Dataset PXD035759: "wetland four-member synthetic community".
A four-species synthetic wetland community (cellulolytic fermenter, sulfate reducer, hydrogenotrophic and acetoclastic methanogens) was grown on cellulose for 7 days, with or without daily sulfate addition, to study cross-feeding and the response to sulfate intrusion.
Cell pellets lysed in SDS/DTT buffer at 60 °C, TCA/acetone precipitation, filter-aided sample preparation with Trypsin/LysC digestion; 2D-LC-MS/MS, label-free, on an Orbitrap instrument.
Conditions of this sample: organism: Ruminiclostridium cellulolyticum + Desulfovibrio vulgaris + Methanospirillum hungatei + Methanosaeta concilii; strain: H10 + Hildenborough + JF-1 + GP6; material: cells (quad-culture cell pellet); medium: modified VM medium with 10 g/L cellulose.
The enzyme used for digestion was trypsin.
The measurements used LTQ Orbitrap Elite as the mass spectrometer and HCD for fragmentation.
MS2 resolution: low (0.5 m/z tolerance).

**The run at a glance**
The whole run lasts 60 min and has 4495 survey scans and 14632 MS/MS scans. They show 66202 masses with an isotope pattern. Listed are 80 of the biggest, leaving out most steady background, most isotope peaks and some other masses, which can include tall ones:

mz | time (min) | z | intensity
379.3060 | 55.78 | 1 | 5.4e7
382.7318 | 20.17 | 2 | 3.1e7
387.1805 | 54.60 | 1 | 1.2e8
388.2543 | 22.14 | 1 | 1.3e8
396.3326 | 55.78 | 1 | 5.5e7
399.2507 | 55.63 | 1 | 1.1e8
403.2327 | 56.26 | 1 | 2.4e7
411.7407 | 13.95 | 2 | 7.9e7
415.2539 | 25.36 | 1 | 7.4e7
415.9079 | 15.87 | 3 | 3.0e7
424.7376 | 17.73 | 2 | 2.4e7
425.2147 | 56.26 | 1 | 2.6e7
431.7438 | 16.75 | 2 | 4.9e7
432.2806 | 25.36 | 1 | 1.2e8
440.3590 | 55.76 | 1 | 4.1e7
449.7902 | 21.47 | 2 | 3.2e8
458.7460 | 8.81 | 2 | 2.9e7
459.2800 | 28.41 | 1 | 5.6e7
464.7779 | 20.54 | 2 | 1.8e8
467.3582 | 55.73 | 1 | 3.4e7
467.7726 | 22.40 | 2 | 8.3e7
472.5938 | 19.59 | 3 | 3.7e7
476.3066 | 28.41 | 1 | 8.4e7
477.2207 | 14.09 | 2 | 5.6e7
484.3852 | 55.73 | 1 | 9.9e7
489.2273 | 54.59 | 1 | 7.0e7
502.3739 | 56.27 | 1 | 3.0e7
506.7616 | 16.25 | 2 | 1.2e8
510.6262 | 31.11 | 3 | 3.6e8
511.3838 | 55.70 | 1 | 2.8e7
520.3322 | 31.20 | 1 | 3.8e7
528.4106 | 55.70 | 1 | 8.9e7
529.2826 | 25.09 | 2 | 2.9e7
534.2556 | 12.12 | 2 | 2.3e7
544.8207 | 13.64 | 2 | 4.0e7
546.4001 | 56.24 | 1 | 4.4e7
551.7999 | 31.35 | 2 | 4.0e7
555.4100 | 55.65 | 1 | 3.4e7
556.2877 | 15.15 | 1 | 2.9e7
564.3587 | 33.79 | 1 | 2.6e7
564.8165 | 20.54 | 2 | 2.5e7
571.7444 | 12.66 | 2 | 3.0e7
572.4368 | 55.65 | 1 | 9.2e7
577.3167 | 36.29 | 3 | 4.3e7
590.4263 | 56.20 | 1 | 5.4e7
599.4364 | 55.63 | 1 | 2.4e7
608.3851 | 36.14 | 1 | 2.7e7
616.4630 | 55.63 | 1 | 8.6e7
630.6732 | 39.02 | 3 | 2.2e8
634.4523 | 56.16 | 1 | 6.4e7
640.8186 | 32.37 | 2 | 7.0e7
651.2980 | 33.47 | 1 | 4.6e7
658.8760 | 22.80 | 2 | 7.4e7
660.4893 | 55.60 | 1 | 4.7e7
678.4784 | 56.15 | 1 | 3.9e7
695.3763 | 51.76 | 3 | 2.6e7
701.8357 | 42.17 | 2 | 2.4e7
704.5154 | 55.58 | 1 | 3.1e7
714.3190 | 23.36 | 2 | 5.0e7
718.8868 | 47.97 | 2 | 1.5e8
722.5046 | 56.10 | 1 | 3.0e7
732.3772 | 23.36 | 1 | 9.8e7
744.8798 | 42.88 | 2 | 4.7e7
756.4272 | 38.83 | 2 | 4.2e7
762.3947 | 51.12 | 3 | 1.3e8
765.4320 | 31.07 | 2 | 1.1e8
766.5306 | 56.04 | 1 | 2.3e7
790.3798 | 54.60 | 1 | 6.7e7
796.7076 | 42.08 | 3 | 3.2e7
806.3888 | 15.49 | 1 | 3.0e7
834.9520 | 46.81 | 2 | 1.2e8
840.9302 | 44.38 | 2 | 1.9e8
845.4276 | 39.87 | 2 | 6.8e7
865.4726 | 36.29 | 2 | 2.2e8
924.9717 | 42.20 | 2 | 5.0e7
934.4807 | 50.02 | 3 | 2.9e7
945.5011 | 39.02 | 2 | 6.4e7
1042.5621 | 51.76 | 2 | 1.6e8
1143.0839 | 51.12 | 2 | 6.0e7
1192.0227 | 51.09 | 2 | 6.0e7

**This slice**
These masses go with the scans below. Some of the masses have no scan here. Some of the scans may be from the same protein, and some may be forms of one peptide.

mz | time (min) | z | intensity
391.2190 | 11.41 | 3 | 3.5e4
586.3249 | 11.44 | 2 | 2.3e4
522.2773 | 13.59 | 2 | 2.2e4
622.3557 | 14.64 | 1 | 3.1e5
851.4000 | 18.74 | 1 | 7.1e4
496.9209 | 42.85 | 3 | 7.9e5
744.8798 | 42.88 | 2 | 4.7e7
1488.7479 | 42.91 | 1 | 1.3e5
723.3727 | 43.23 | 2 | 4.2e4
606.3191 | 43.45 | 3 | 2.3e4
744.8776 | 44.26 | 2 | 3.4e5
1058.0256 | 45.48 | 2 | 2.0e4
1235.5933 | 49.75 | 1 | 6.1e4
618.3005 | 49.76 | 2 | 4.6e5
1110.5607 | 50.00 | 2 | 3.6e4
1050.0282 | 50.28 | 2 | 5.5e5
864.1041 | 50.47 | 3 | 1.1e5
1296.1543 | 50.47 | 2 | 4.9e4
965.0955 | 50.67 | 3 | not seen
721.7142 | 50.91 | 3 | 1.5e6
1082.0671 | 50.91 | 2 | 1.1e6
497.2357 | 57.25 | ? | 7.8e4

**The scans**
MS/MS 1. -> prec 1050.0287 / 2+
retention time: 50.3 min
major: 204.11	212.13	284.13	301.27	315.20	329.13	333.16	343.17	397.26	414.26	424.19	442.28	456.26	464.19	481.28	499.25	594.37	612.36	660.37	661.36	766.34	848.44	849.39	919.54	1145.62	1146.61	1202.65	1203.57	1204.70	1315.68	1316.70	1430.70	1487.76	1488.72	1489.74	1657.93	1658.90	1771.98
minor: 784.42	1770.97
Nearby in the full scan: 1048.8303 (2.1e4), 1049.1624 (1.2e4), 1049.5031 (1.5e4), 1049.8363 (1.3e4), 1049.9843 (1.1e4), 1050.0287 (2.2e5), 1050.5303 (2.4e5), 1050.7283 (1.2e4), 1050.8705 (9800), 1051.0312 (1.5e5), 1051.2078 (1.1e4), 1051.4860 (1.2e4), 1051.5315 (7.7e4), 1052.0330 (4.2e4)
Possible identities:
* GTAVLGLGDIGPEAGMPVMEGK - near certain
Protein: Malic protein NAD-binding (Ccel_0138, B8I4H2)
Explained peaks:
- 660.37: y6
- 1202.65: y12
- 1203.57: y12 iso1
- 212.13: b3-H2O
- 1145.62: y11
- 1487.76: y15
- 661.36: y6 iso1
- 1488.72: y15 iso1
- 848.44: y8
- 464.19: y4
- 1315.68: y13
- 329.13: b4
- 1658.90: y17 iso1
- 301.27: a4
- 1657.93: y17
- 499.25: b6
- 1146.61: y11 iso1
- 414.26: a5
- 204.11: y2
- 481.28: b6-H2O
- 442.28: b5
- 612.36: b7
- 333.16: y3
- 766.34: b9-H2O
- 919.54: y9
- 594.37: b7-H2O
- 1316.70: y13 iso1
- 849.39: y8 iso1
- 315.20: y3-H2O
- 424.19: b5-H2O
- 1430.70: y14
- 1770.97: y18
- 784.42: b9

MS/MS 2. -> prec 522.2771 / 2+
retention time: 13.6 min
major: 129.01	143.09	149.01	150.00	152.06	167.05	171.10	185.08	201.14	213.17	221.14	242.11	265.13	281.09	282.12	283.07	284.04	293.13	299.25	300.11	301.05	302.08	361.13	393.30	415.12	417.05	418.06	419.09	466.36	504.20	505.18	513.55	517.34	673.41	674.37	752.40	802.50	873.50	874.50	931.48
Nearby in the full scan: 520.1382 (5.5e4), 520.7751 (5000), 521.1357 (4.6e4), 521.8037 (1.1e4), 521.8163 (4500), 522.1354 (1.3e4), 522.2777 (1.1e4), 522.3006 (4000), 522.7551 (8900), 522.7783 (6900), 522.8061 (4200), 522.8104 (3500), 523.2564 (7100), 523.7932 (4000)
Possible identities:
* AVAEGVAEAAR - very likely
Protein: Malic protein NAD-binding (Ccel_0138, B8I4H2)
Explained peaks:
- 873.50: y9
- 143.09: a2
- 673.41: y7
- 299.25: y3-H2O
- 171.10: b2
- 874.50: y9 iso1
- 513.55: parent-H2O^2+
- 517.34: y5
- 802.50: y8
- 674.37: y7 iso1
- 242.11: b3

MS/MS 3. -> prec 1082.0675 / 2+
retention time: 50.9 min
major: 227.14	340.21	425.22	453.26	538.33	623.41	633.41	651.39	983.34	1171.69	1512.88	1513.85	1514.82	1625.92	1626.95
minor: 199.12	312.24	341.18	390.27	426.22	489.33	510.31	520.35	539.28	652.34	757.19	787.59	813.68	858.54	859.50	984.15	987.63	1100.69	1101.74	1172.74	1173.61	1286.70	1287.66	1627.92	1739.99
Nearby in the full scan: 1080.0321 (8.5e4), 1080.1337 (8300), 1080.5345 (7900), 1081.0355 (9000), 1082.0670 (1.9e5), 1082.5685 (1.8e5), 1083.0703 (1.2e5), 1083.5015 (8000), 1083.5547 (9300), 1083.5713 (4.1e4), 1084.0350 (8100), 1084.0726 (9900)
Possible identities:
* PTPEILPEDALEAGAAVVGTGR - near certain
Protein: Malic protein NAD-binding (Ccel_0138, B8I4H2)
Explained peaks:
- 1512.88: y16
- 1513.85: y16 iso1
- 425.22: b4
- 651.39: b6
- 1626.95: y17 iso1
- 538.33: b5
- 1625.92: y17
- 983.34: y20^2+
- 633.41: b6-H2O
- 1171.69: y13
- 623.41: a6
- 787.59: y9
- 1172.74: y13 iso1
- 199.12: b2
- 858.54: y10
- 390.27: y4
- 757.19: y16^2+
- 813.68: y17^2+
- 987.63: y11
- 510.31: a5
- 652.34: b6 iso1
- 489.33: y5
- 1286.70: y14
- 1100.69: y12
- 426.22: b4 iso1
- 539.28: b5 iso1
- 1101.74: y12 iso1
- 520.35: b5-H2O

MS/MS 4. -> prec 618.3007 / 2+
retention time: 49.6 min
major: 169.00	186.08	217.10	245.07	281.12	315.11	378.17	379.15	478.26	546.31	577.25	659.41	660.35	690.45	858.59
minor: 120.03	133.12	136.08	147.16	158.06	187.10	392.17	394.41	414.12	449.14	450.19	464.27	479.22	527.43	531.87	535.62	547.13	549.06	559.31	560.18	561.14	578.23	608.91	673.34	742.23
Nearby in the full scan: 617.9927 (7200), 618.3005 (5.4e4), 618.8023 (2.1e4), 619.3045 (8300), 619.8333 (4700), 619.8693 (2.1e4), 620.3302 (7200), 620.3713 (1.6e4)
Possible identities:
* NAEYVIPAPFD - near certain
Protein: Malic protein NAD-binding (Ccel_0138, B8I4H2)
Explained peaks:
- 378.17: y3
- 546.31: y5
- 315.11: b3
- 577.25: b5
- 478.26: b4
- 690.45: b6
- 186.08: b2
- 659.41: y6
- 281.12: y2
- 379.15: y3 iso1
- 858.59: b8
- 169.00: b2-NH3
- 547.13: y5 iso1
- 449.14: y4
- 559.31: b5-H2O
- 158.06: a2
- 578.23: b5 iso1
- 479.22: b4 iso1
- 120.03: imm(F)
- 136.08: imm(Y)
- 673.34: b6-NH3

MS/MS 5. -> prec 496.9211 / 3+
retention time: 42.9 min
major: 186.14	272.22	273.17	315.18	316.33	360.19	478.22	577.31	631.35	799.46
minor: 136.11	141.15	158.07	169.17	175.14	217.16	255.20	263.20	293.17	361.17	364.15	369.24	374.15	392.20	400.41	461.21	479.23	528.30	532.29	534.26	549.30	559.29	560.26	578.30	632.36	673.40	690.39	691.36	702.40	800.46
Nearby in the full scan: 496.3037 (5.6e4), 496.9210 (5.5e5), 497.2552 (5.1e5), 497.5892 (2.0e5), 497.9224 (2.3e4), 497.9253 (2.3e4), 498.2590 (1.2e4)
Compared with scan 4, the neutral mass is about 253.15 Da heavier. Shared peaks include that scan's b2, b3, b4, b5 and b6. Shifted by that mass: scan 4's y2 to 534.26 (y4 here), y3 to 631.35 (y5 here), y4 to 702.40 (y6 here), y5 to 799.46 (y7 here).
Possible identities:
* NAEYVIPAPFDPR - near certain
Protein: Malic protein NAD-binding (Ccel_0138, B8I4H2)
Explained peaks:
- 272.22: y2
- 631.35: y5
- 799.46: y7
- 577.31: b5
- 478.22: b4
- 315.18: b3
- 186.14: b2
- 800.46: y7 iso1
- 632.36: y5 iso1
- 169.17: b2-NH3
- 690.39: b6
- 175.14: y1
- 560.26: b5-NH3
- 578.30: b5 iso1
- 479.23: b4 iso1
- 702.40: y6
- 549.30: a5
- 673.40: b6-NH3
- 461.21: b4-NH3
- 255.20: y2-NH3
- 136.11: imm(Y)
- 400.41: y7^2+
- 534.26: y4
- 691.36: b6 iso1
- 559.29: b5-H2O
- 369.24: y3-H2O

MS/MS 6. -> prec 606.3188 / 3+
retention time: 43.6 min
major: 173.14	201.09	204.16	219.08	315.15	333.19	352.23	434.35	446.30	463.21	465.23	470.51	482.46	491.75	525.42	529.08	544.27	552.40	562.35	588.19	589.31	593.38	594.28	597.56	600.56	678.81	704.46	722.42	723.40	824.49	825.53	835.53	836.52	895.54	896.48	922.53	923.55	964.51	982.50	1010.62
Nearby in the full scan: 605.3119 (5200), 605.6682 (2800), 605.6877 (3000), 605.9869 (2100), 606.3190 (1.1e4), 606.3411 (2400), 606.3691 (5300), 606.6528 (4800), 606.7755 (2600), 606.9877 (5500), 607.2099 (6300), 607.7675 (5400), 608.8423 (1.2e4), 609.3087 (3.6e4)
Possible identities:
* ITHISTGGGASLEFLEGK - near certain
Protein: Multifunctional fusion protein (tpiA, B8I4U5)
Explained peaks:
- 722.42: y6
- 593.38: y5
- 922.53: y8
- 824.49: b9
- 204.16: y2
- 333.19: y3
- 835.53: y7
- 723.40: y6 iso1
- 895.54: b10
- 594.28: y5 iso1
- 964.51: b11-H2O
- 465.23: b4
- 491.75: b11^2+
- 982.50: b11
- 446.30: y4
- 923.55: y8 iso1
- 896.48: b10 iso1
- 836.52: y7 iso1
- 704.46: y6-H2O
- 352.23: b3
- 600.56: parent-H2O^3+
- 552.40: b5
- 825.53: b9 iso1

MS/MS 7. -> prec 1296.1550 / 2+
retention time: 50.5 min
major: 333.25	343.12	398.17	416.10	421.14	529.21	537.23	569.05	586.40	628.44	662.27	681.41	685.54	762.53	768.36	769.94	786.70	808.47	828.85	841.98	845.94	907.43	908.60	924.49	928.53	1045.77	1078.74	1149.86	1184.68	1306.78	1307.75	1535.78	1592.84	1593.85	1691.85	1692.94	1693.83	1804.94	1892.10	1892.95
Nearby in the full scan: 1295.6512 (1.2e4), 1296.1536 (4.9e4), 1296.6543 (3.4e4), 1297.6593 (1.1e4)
Possible identities:
* AVAESGALSIVGGGDSAAAVEQLGFADK selected as M+1 - very likely
Protein: Multifunctional fusion protein (tpiA, B8I4U5)
Explained peaks:
- 1593.85: y17 iso1
- 1592.84: y17
- 907.43: y8
- 768.36: y16^2+ or b9-H2O
- 586.40: b7
- 1691.85: y18
- 1535.78: y16
- 786.70: b9
- 681.41: b8-H2O
- 537.23: y5
- 1892.10: y20
- 1307.75: y13 iso1
- 1306.78: y13
- 1892.95: y20 iso1
- 333.25: y3
- 1804.94: y19

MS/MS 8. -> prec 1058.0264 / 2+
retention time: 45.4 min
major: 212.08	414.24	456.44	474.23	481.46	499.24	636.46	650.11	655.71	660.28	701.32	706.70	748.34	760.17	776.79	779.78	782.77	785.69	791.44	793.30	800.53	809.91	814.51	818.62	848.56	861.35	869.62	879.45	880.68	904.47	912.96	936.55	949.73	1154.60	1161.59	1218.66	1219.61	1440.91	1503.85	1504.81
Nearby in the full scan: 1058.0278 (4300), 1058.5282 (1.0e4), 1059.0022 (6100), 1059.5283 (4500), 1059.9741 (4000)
Compared with scan 1, the neutral mass is about 16.00 Da heavier. Recurring here: that scan's b6 and y6. Shifted by that mass: that scan's y11 to 1161.59, y12 to 1218.66, y15 to 1503.85.
Possible identities:
* GTAVLGLGDIGPEAGM[Oxidation]PVMEGK - toss-up
Protein: Malic protein NAD-binding (Ccel_0138, B8I4H2), if the peptide is right
Explained peaks:
- 1218.66: y12
- 660.28: y6
- 212.08: b3-H2O
- 879.45: b10-H2O
- 1503.85: y15
- 499.24: b6
- 1219.61: y12 iso1
- 1504.81: y15 iso1
- 936.55: b11-H2O
- 1161.59: y11

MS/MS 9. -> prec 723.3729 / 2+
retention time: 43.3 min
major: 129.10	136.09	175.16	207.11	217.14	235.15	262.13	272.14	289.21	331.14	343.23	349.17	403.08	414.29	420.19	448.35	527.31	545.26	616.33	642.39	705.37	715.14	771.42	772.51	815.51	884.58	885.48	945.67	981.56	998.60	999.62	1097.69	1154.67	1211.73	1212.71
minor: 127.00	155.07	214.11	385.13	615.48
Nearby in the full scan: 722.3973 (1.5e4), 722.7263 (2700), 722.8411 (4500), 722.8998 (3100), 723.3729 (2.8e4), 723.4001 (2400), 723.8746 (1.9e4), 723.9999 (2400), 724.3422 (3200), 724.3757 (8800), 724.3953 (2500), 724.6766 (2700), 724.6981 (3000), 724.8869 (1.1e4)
Possible identities:
* SFGGVNLEDIAAPR - near certain
Protein: Malic protein NAD-binding (Ccel_0138, B8I4H2)
Explained peaks:
- 998.60: y9
- 207.11: a2
- 771.42: y7
- 1211.73: y12
- 884.58: y8
- 999.62: y9 iso1
- 642.39: y6
- 527.31: y5
- 414.29: y4
- 272.14: y2
- 343.23: y3
- 235.15: b2
- 349.17: b4
- 420.19: a5
- 1212.71: y12 iso1
- 1097.69: y10
- 772.51: y7 iso1
- 981.56: y9-NH3
- 175.16: y1
- 885.48: y8 iso1
- 1154.67: y11
- 331.14: b4-H2O
- 545.26: b6-NH3
- 448.35: b5
- 217.14: b2-H2O

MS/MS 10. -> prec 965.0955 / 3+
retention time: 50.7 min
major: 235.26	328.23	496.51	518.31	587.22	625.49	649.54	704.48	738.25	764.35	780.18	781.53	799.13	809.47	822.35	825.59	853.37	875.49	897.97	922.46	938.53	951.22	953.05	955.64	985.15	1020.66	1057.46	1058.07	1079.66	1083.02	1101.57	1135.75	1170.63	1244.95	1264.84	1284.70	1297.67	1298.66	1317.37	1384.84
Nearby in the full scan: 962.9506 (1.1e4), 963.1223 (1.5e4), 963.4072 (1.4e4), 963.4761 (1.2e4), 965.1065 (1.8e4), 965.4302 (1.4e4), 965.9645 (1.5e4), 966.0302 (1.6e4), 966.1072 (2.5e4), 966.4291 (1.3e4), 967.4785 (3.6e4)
Possible identities:
* YVPSDAM[Oxidation]PDGWMGM[Dioxidation]DIGSLTIENFAK - long shot
* YVPSDAM[Oxidation]PDGW[Dioxidation]MGMDIGSLTIENFAK - long shot
Protein: Multifunctional fusion protein (tpiA, B8I4U5), if the peptide is right
Explained peaks for the leading candidate:
- 1079.66: y10
- 764.35: y14^2+
- 1057.46: y19^2+
- 822.35: y7
- 1264.84: b23^2+
- 780.18: b7
- 235.26: a2

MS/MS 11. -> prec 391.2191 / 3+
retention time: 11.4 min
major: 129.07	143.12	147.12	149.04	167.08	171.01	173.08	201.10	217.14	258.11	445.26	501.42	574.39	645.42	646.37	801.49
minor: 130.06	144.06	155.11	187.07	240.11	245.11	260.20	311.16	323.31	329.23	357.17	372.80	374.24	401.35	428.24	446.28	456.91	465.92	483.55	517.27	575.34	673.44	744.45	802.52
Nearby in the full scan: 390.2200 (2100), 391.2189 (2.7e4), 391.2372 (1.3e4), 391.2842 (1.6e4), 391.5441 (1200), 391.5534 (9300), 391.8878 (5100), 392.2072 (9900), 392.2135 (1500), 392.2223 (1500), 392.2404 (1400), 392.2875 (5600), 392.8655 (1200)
Relative to scan 2, the neutral mass is about 128.10 Da heavier. The peaks in common include that scan's b2. Shifted by that mass: scan 2's y5 to 645.42 (y6 here), y7 to 801.49 (y8 here).
Possible identities:
* AVAEGVAEAARK - near certain
Protein: Malic protein NAD-binding (Ccel_0138, B8I4H2)
Explained peaks:
- 143.12: a2
- 645.42: y6
- 801.49: y8
- 129.07: y1-H2O
- 147.12: y1
- 574.39: y5
- 171.01: b2
- 445.26: y4
- 646.37: y6 iso1
- 501.42: y10^2+
- 401.35: y8^2+
- 802.52: y8 iso1
- 456.91: y9-H2O^2+
- 323.31: y6^2+
- 465.92: y9^2+
- 374.24: y3
- 372.80: y7^2+
- 446.28: y4 iso1
- 357.17: y3-NH3
- 744.45: y7
- 575.34: y5 iso1

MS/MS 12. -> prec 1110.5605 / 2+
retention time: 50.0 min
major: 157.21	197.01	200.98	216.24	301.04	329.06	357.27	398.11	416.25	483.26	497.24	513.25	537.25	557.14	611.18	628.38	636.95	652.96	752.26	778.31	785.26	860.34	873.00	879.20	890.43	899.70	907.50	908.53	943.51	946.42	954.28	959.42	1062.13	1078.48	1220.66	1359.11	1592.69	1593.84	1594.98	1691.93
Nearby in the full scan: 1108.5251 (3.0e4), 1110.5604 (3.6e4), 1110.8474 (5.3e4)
Possible identities:
* SGALSIVGGGDSAAAVEQLGFADK - very likely
Protein: Multifunctional fusion protein (tpiA, B8I4U5)
Explained peaks:
- 537.25: y5
- 398.11: b5-H2O
- 778.31: y7
- 416.25: b5
- 907.50: y8
- 1592.69: y17
- 216.24: b3
- 329.06: b4
- 628.38: b7
- 1691.93: y18
- 946.42: y20^2+

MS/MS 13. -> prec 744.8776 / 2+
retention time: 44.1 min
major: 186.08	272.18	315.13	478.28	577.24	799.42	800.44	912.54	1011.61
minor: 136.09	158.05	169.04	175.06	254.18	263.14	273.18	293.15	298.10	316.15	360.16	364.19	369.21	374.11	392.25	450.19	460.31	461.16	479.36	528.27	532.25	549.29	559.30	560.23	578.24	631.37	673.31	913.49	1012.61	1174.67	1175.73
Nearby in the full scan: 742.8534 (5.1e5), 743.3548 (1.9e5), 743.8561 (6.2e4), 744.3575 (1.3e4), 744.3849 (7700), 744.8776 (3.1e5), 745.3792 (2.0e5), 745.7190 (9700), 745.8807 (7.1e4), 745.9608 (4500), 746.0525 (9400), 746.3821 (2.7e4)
The same neutral mass as scan 5, at another charge. Shared peaks include that scan's b2, b3, b4, b5, y1, y2, y5 and y7.
Possible identities:
* NAEYVIPAPFDPR - near certain
Protein: Malic protein NAD-binding (Ccel_0138, B8I4H2)
Explained peaks:
- 272.18: y2
- 799.42: y7
- 315.13: b3
- 186.08: b2
- 800.44: y7 iso1
- 912.54: y8
- 478.28: b4
- 577.24: b5
- 1011.61: y9
- 913.49: y8 iso1
- 1174.67: y10
- 175.06: y1
- 560.23: b5-NH3
- 461.16: b4-NH3
- 549.29: a5
- 578.24: b5 iso1
- 169.04: b2-NH3
- 1012.61: y9 iso1
- 1175.73: y10 iso1
- 631.37: y5
- 136.09: imm(Y)
- 460.31: b4-H2O
- 450.19: a4
- 559.30: b5-H2O
- 298.10: b3-NH3
- 479.36: b4 iso1
- 369.21: y3-H2O
- 673.31: b6-NH3
- 254.18: y2-H2O

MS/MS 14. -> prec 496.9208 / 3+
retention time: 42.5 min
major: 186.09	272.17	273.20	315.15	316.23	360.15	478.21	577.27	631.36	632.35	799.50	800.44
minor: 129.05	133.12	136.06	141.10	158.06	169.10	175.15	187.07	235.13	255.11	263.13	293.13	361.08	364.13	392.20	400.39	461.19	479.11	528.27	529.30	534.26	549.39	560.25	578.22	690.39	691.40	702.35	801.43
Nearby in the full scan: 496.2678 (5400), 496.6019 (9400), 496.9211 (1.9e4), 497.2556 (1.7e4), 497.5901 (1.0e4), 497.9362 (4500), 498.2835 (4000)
The same neutral mass as scan 13, at another charge, but 2 min earlier. Shared peaks include scan 13's b2, b3, b4, b5, y1, y2, y5 and y7.
Possible identities:
* NAEYVIPAPFDPR - near certain
Protein: Malic protein NAD-binding (Ccel_0138, B8I4H2)
Explained peaks:
- 272.17: y2
- 799.50: y7
- 631.36: y5
- 478.21: b4
- 316.23: y5^2+
- 577.27: b5
- 800.44: y7 iso1
- 186.09: b2
- 315.15: b3
- 169.10: b2-NH3
- 175.15: y1
- 136.06: imm(Y)
- 578.22: b5 iso1
- 560.25: b5-NH3
- 461.19: b4-NH3
- 690.39: b6
- 702.35: y6
- 534.26: y4
- 400.39: y7^2+

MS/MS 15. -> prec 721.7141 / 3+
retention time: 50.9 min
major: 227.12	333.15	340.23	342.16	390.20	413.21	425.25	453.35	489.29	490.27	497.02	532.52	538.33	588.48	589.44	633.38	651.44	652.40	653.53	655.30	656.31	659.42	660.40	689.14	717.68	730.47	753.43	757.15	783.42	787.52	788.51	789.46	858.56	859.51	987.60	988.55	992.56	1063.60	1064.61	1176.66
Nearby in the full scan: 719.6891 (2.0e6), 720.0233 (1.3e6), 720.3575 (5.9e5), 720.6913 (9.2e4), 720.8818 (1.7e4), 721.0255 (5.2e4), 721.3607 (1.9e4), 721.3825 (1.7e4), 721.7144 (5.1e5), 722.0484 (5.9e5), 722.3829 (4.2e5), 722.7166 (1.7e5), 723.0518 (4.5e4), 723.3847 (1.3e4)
Same neutral mass as scan 3, at another charge and at about the same time. Recurring here: scan 3's b5, b6, y4, y5, y9, y10, y11 and y16^2+.
Possible identities:
* PTPEILPEDALEAGAAVVGTGR - near certain
Protein: Malic protein NAD-binding (Ccel_0138, B8I4H2)
Explained peaks:
- 787.52: y9
- 651.44: b6
- 390.20: y4
- 489.29: y5
- 588.48: y6
- 659.42: y7
- 858.56: y10
- 652.40: b6 iso1
- 1063.60: b10
- 538.33: b5
- 987.60: y11
- 1064.61: b10 iso1
- 717.68: b14^2+
- 589.44: y6 iso1
- 532.52: b10^2+
- 730.47: y8
- 660.40: y7 iso1
- 988.55: y11 iso1
- 689.14: b13^2+
- 490.27: y5 iso1
- 633.38: b6-H2O
- 333.15: y3
- 757.15: y16^2+
- 425.25: b4
- 497.02: b9^2+
- 1176.66: b11
- 992.56: b9

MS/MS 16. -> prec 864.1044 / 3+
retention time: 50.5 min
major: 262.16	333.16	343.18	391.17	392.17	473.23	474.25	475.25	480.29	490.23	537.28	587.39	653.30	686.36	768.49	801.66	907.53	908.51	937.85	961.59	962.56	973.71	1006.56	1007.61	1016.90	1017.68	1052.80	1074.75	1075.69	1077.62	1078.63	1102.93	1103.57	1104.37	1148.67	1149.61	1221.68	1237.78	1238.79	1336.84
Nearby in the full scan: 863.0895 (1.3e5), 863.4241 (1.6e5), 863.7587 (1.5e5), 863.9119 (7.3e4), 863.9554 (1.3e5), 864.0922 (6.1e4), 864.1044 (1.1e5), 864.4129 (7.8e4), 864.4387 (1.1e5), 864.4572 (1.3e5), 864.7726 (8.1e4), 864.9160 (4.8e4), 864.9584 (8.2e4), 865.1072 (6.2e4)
Relative to scan 12, this peptide measures about 370.18 Da heavier. Recurring here: scan 12's y5 and y8. Shifted by that mass: scan 12's y7 to 1148.67 (y11 here).
Possible identities:
* AVAESGALSIVGGGDSAAAVEQLGFADK - very likely
Protein: Multifunctional fusion protein (tpiA, B8I4U5)
Explained peaks:
- 262.16: y2
- 907.53: y8
- 1006.56: y9
- 1077.62: y10
- 1148.67: y11
- 537.28: y5
- 333.16: y3
- 1007.61: y9 iso1
- 480.29: y4
- 686.36: b16^2+
- 768.49: b9-H2O or y16^2+

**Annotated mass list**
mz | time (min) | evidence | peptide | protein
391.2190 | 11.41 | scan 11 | AVAEGVAEAARK | Malic protein NAD-binding (B8I4H2)
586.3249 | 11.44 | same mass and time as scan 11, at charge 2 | AVAEGVAEAARK | Malic protein NAD-binding (B8I4H2)
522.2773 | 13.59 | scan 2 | AVAEGVAEAAR | Malic protein NAD-binding (B8I4H2)
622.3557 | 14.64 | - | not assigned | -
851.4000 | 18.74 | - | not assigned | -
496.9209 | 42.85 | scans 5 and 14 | NAEYVIPAPFDPR | Malic protein NAD-binding (B8I4H2)
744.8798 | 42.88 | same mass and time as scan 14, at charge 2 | NAEYVIPAPFDPR | Malic protein NAD-binding (B8I4H2)
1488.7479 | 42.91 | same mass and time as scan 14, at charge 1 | NAEYVIPAPFDPR | Malic protein NAD-binding (B8I4H2)
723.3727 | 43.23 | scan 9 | SFGGVNLEDIAAPR | Malic protein NAD-binding (B8I4H2)
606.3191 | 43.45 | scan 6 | ITHISTGGGASLEFLEGK | tpiA
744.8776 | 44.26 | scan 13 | NAEYVIPAPFDPR | Malic protein NAD-binding (B8I4H2)
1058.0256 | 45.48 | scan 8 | GTAVLGLGDIGPEAGM[Oxidation]PVMEGK (uncertain) | Malic protein NAD-binding (B8I4H2), if the peptide is right
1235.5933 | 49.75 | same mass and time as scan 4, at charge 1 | NAEYVIPAPFD | Malic protein NAD-binding (B8I4H2)
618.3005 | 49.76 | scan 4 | NAEYVIPAPFD | Malic protein NAD-binding (B8I4H2)
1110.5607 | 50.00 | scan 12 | SGALSIVGGGDSAAAVEQLGFADK | tpiA
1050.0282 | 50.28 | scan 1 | GTAVLGLGDIGPEAGMPVMEGK | Malic protein NAD-binding (B8I4H2)
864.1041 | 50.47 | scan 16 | AVAESGALSIVGGGDSAAAVEQLGFADK | tpiA
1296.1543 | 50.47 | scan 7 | AVAESGALSIVGGGDSAAAVEQLGFADK selected as M+1 | tpiA
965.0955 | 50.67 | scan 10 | YVPSDAM[Oxidation]PDGWMGM[Dioxidation]DIGSLTIENFAK (only a guess) | tpiA, if the peptide is right
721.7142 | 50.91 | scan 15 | PTPEILPEDALEAGAAVVGTGR | Malic protein NAD-binding (B8I4H2)
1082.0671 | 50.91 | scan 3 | PTPEILPEDALEAGAAVVGTGR | Malic protein NAD-binding (B8I4H2)
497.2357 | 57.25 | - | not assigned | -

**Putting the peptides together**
- Scans 1, 2, 3, 4, 5, 9, 11, 13, 14 and 15: 7 peptides of Malic protein NAD-binding (Ccel_0138, B8I4H2). These scans cover residues 71-92, 127-140, 287-308, 358-370 and 374-385 of its 391 residues. Scan 8 may belong here too.
- Scans 6, 7, 12 and 16: 3 peptides of Multifunctional fusion protein (tpiA, B8I4U5). These scans cover residues 341-386 of its 646 residues. Scan 10 may belong here too.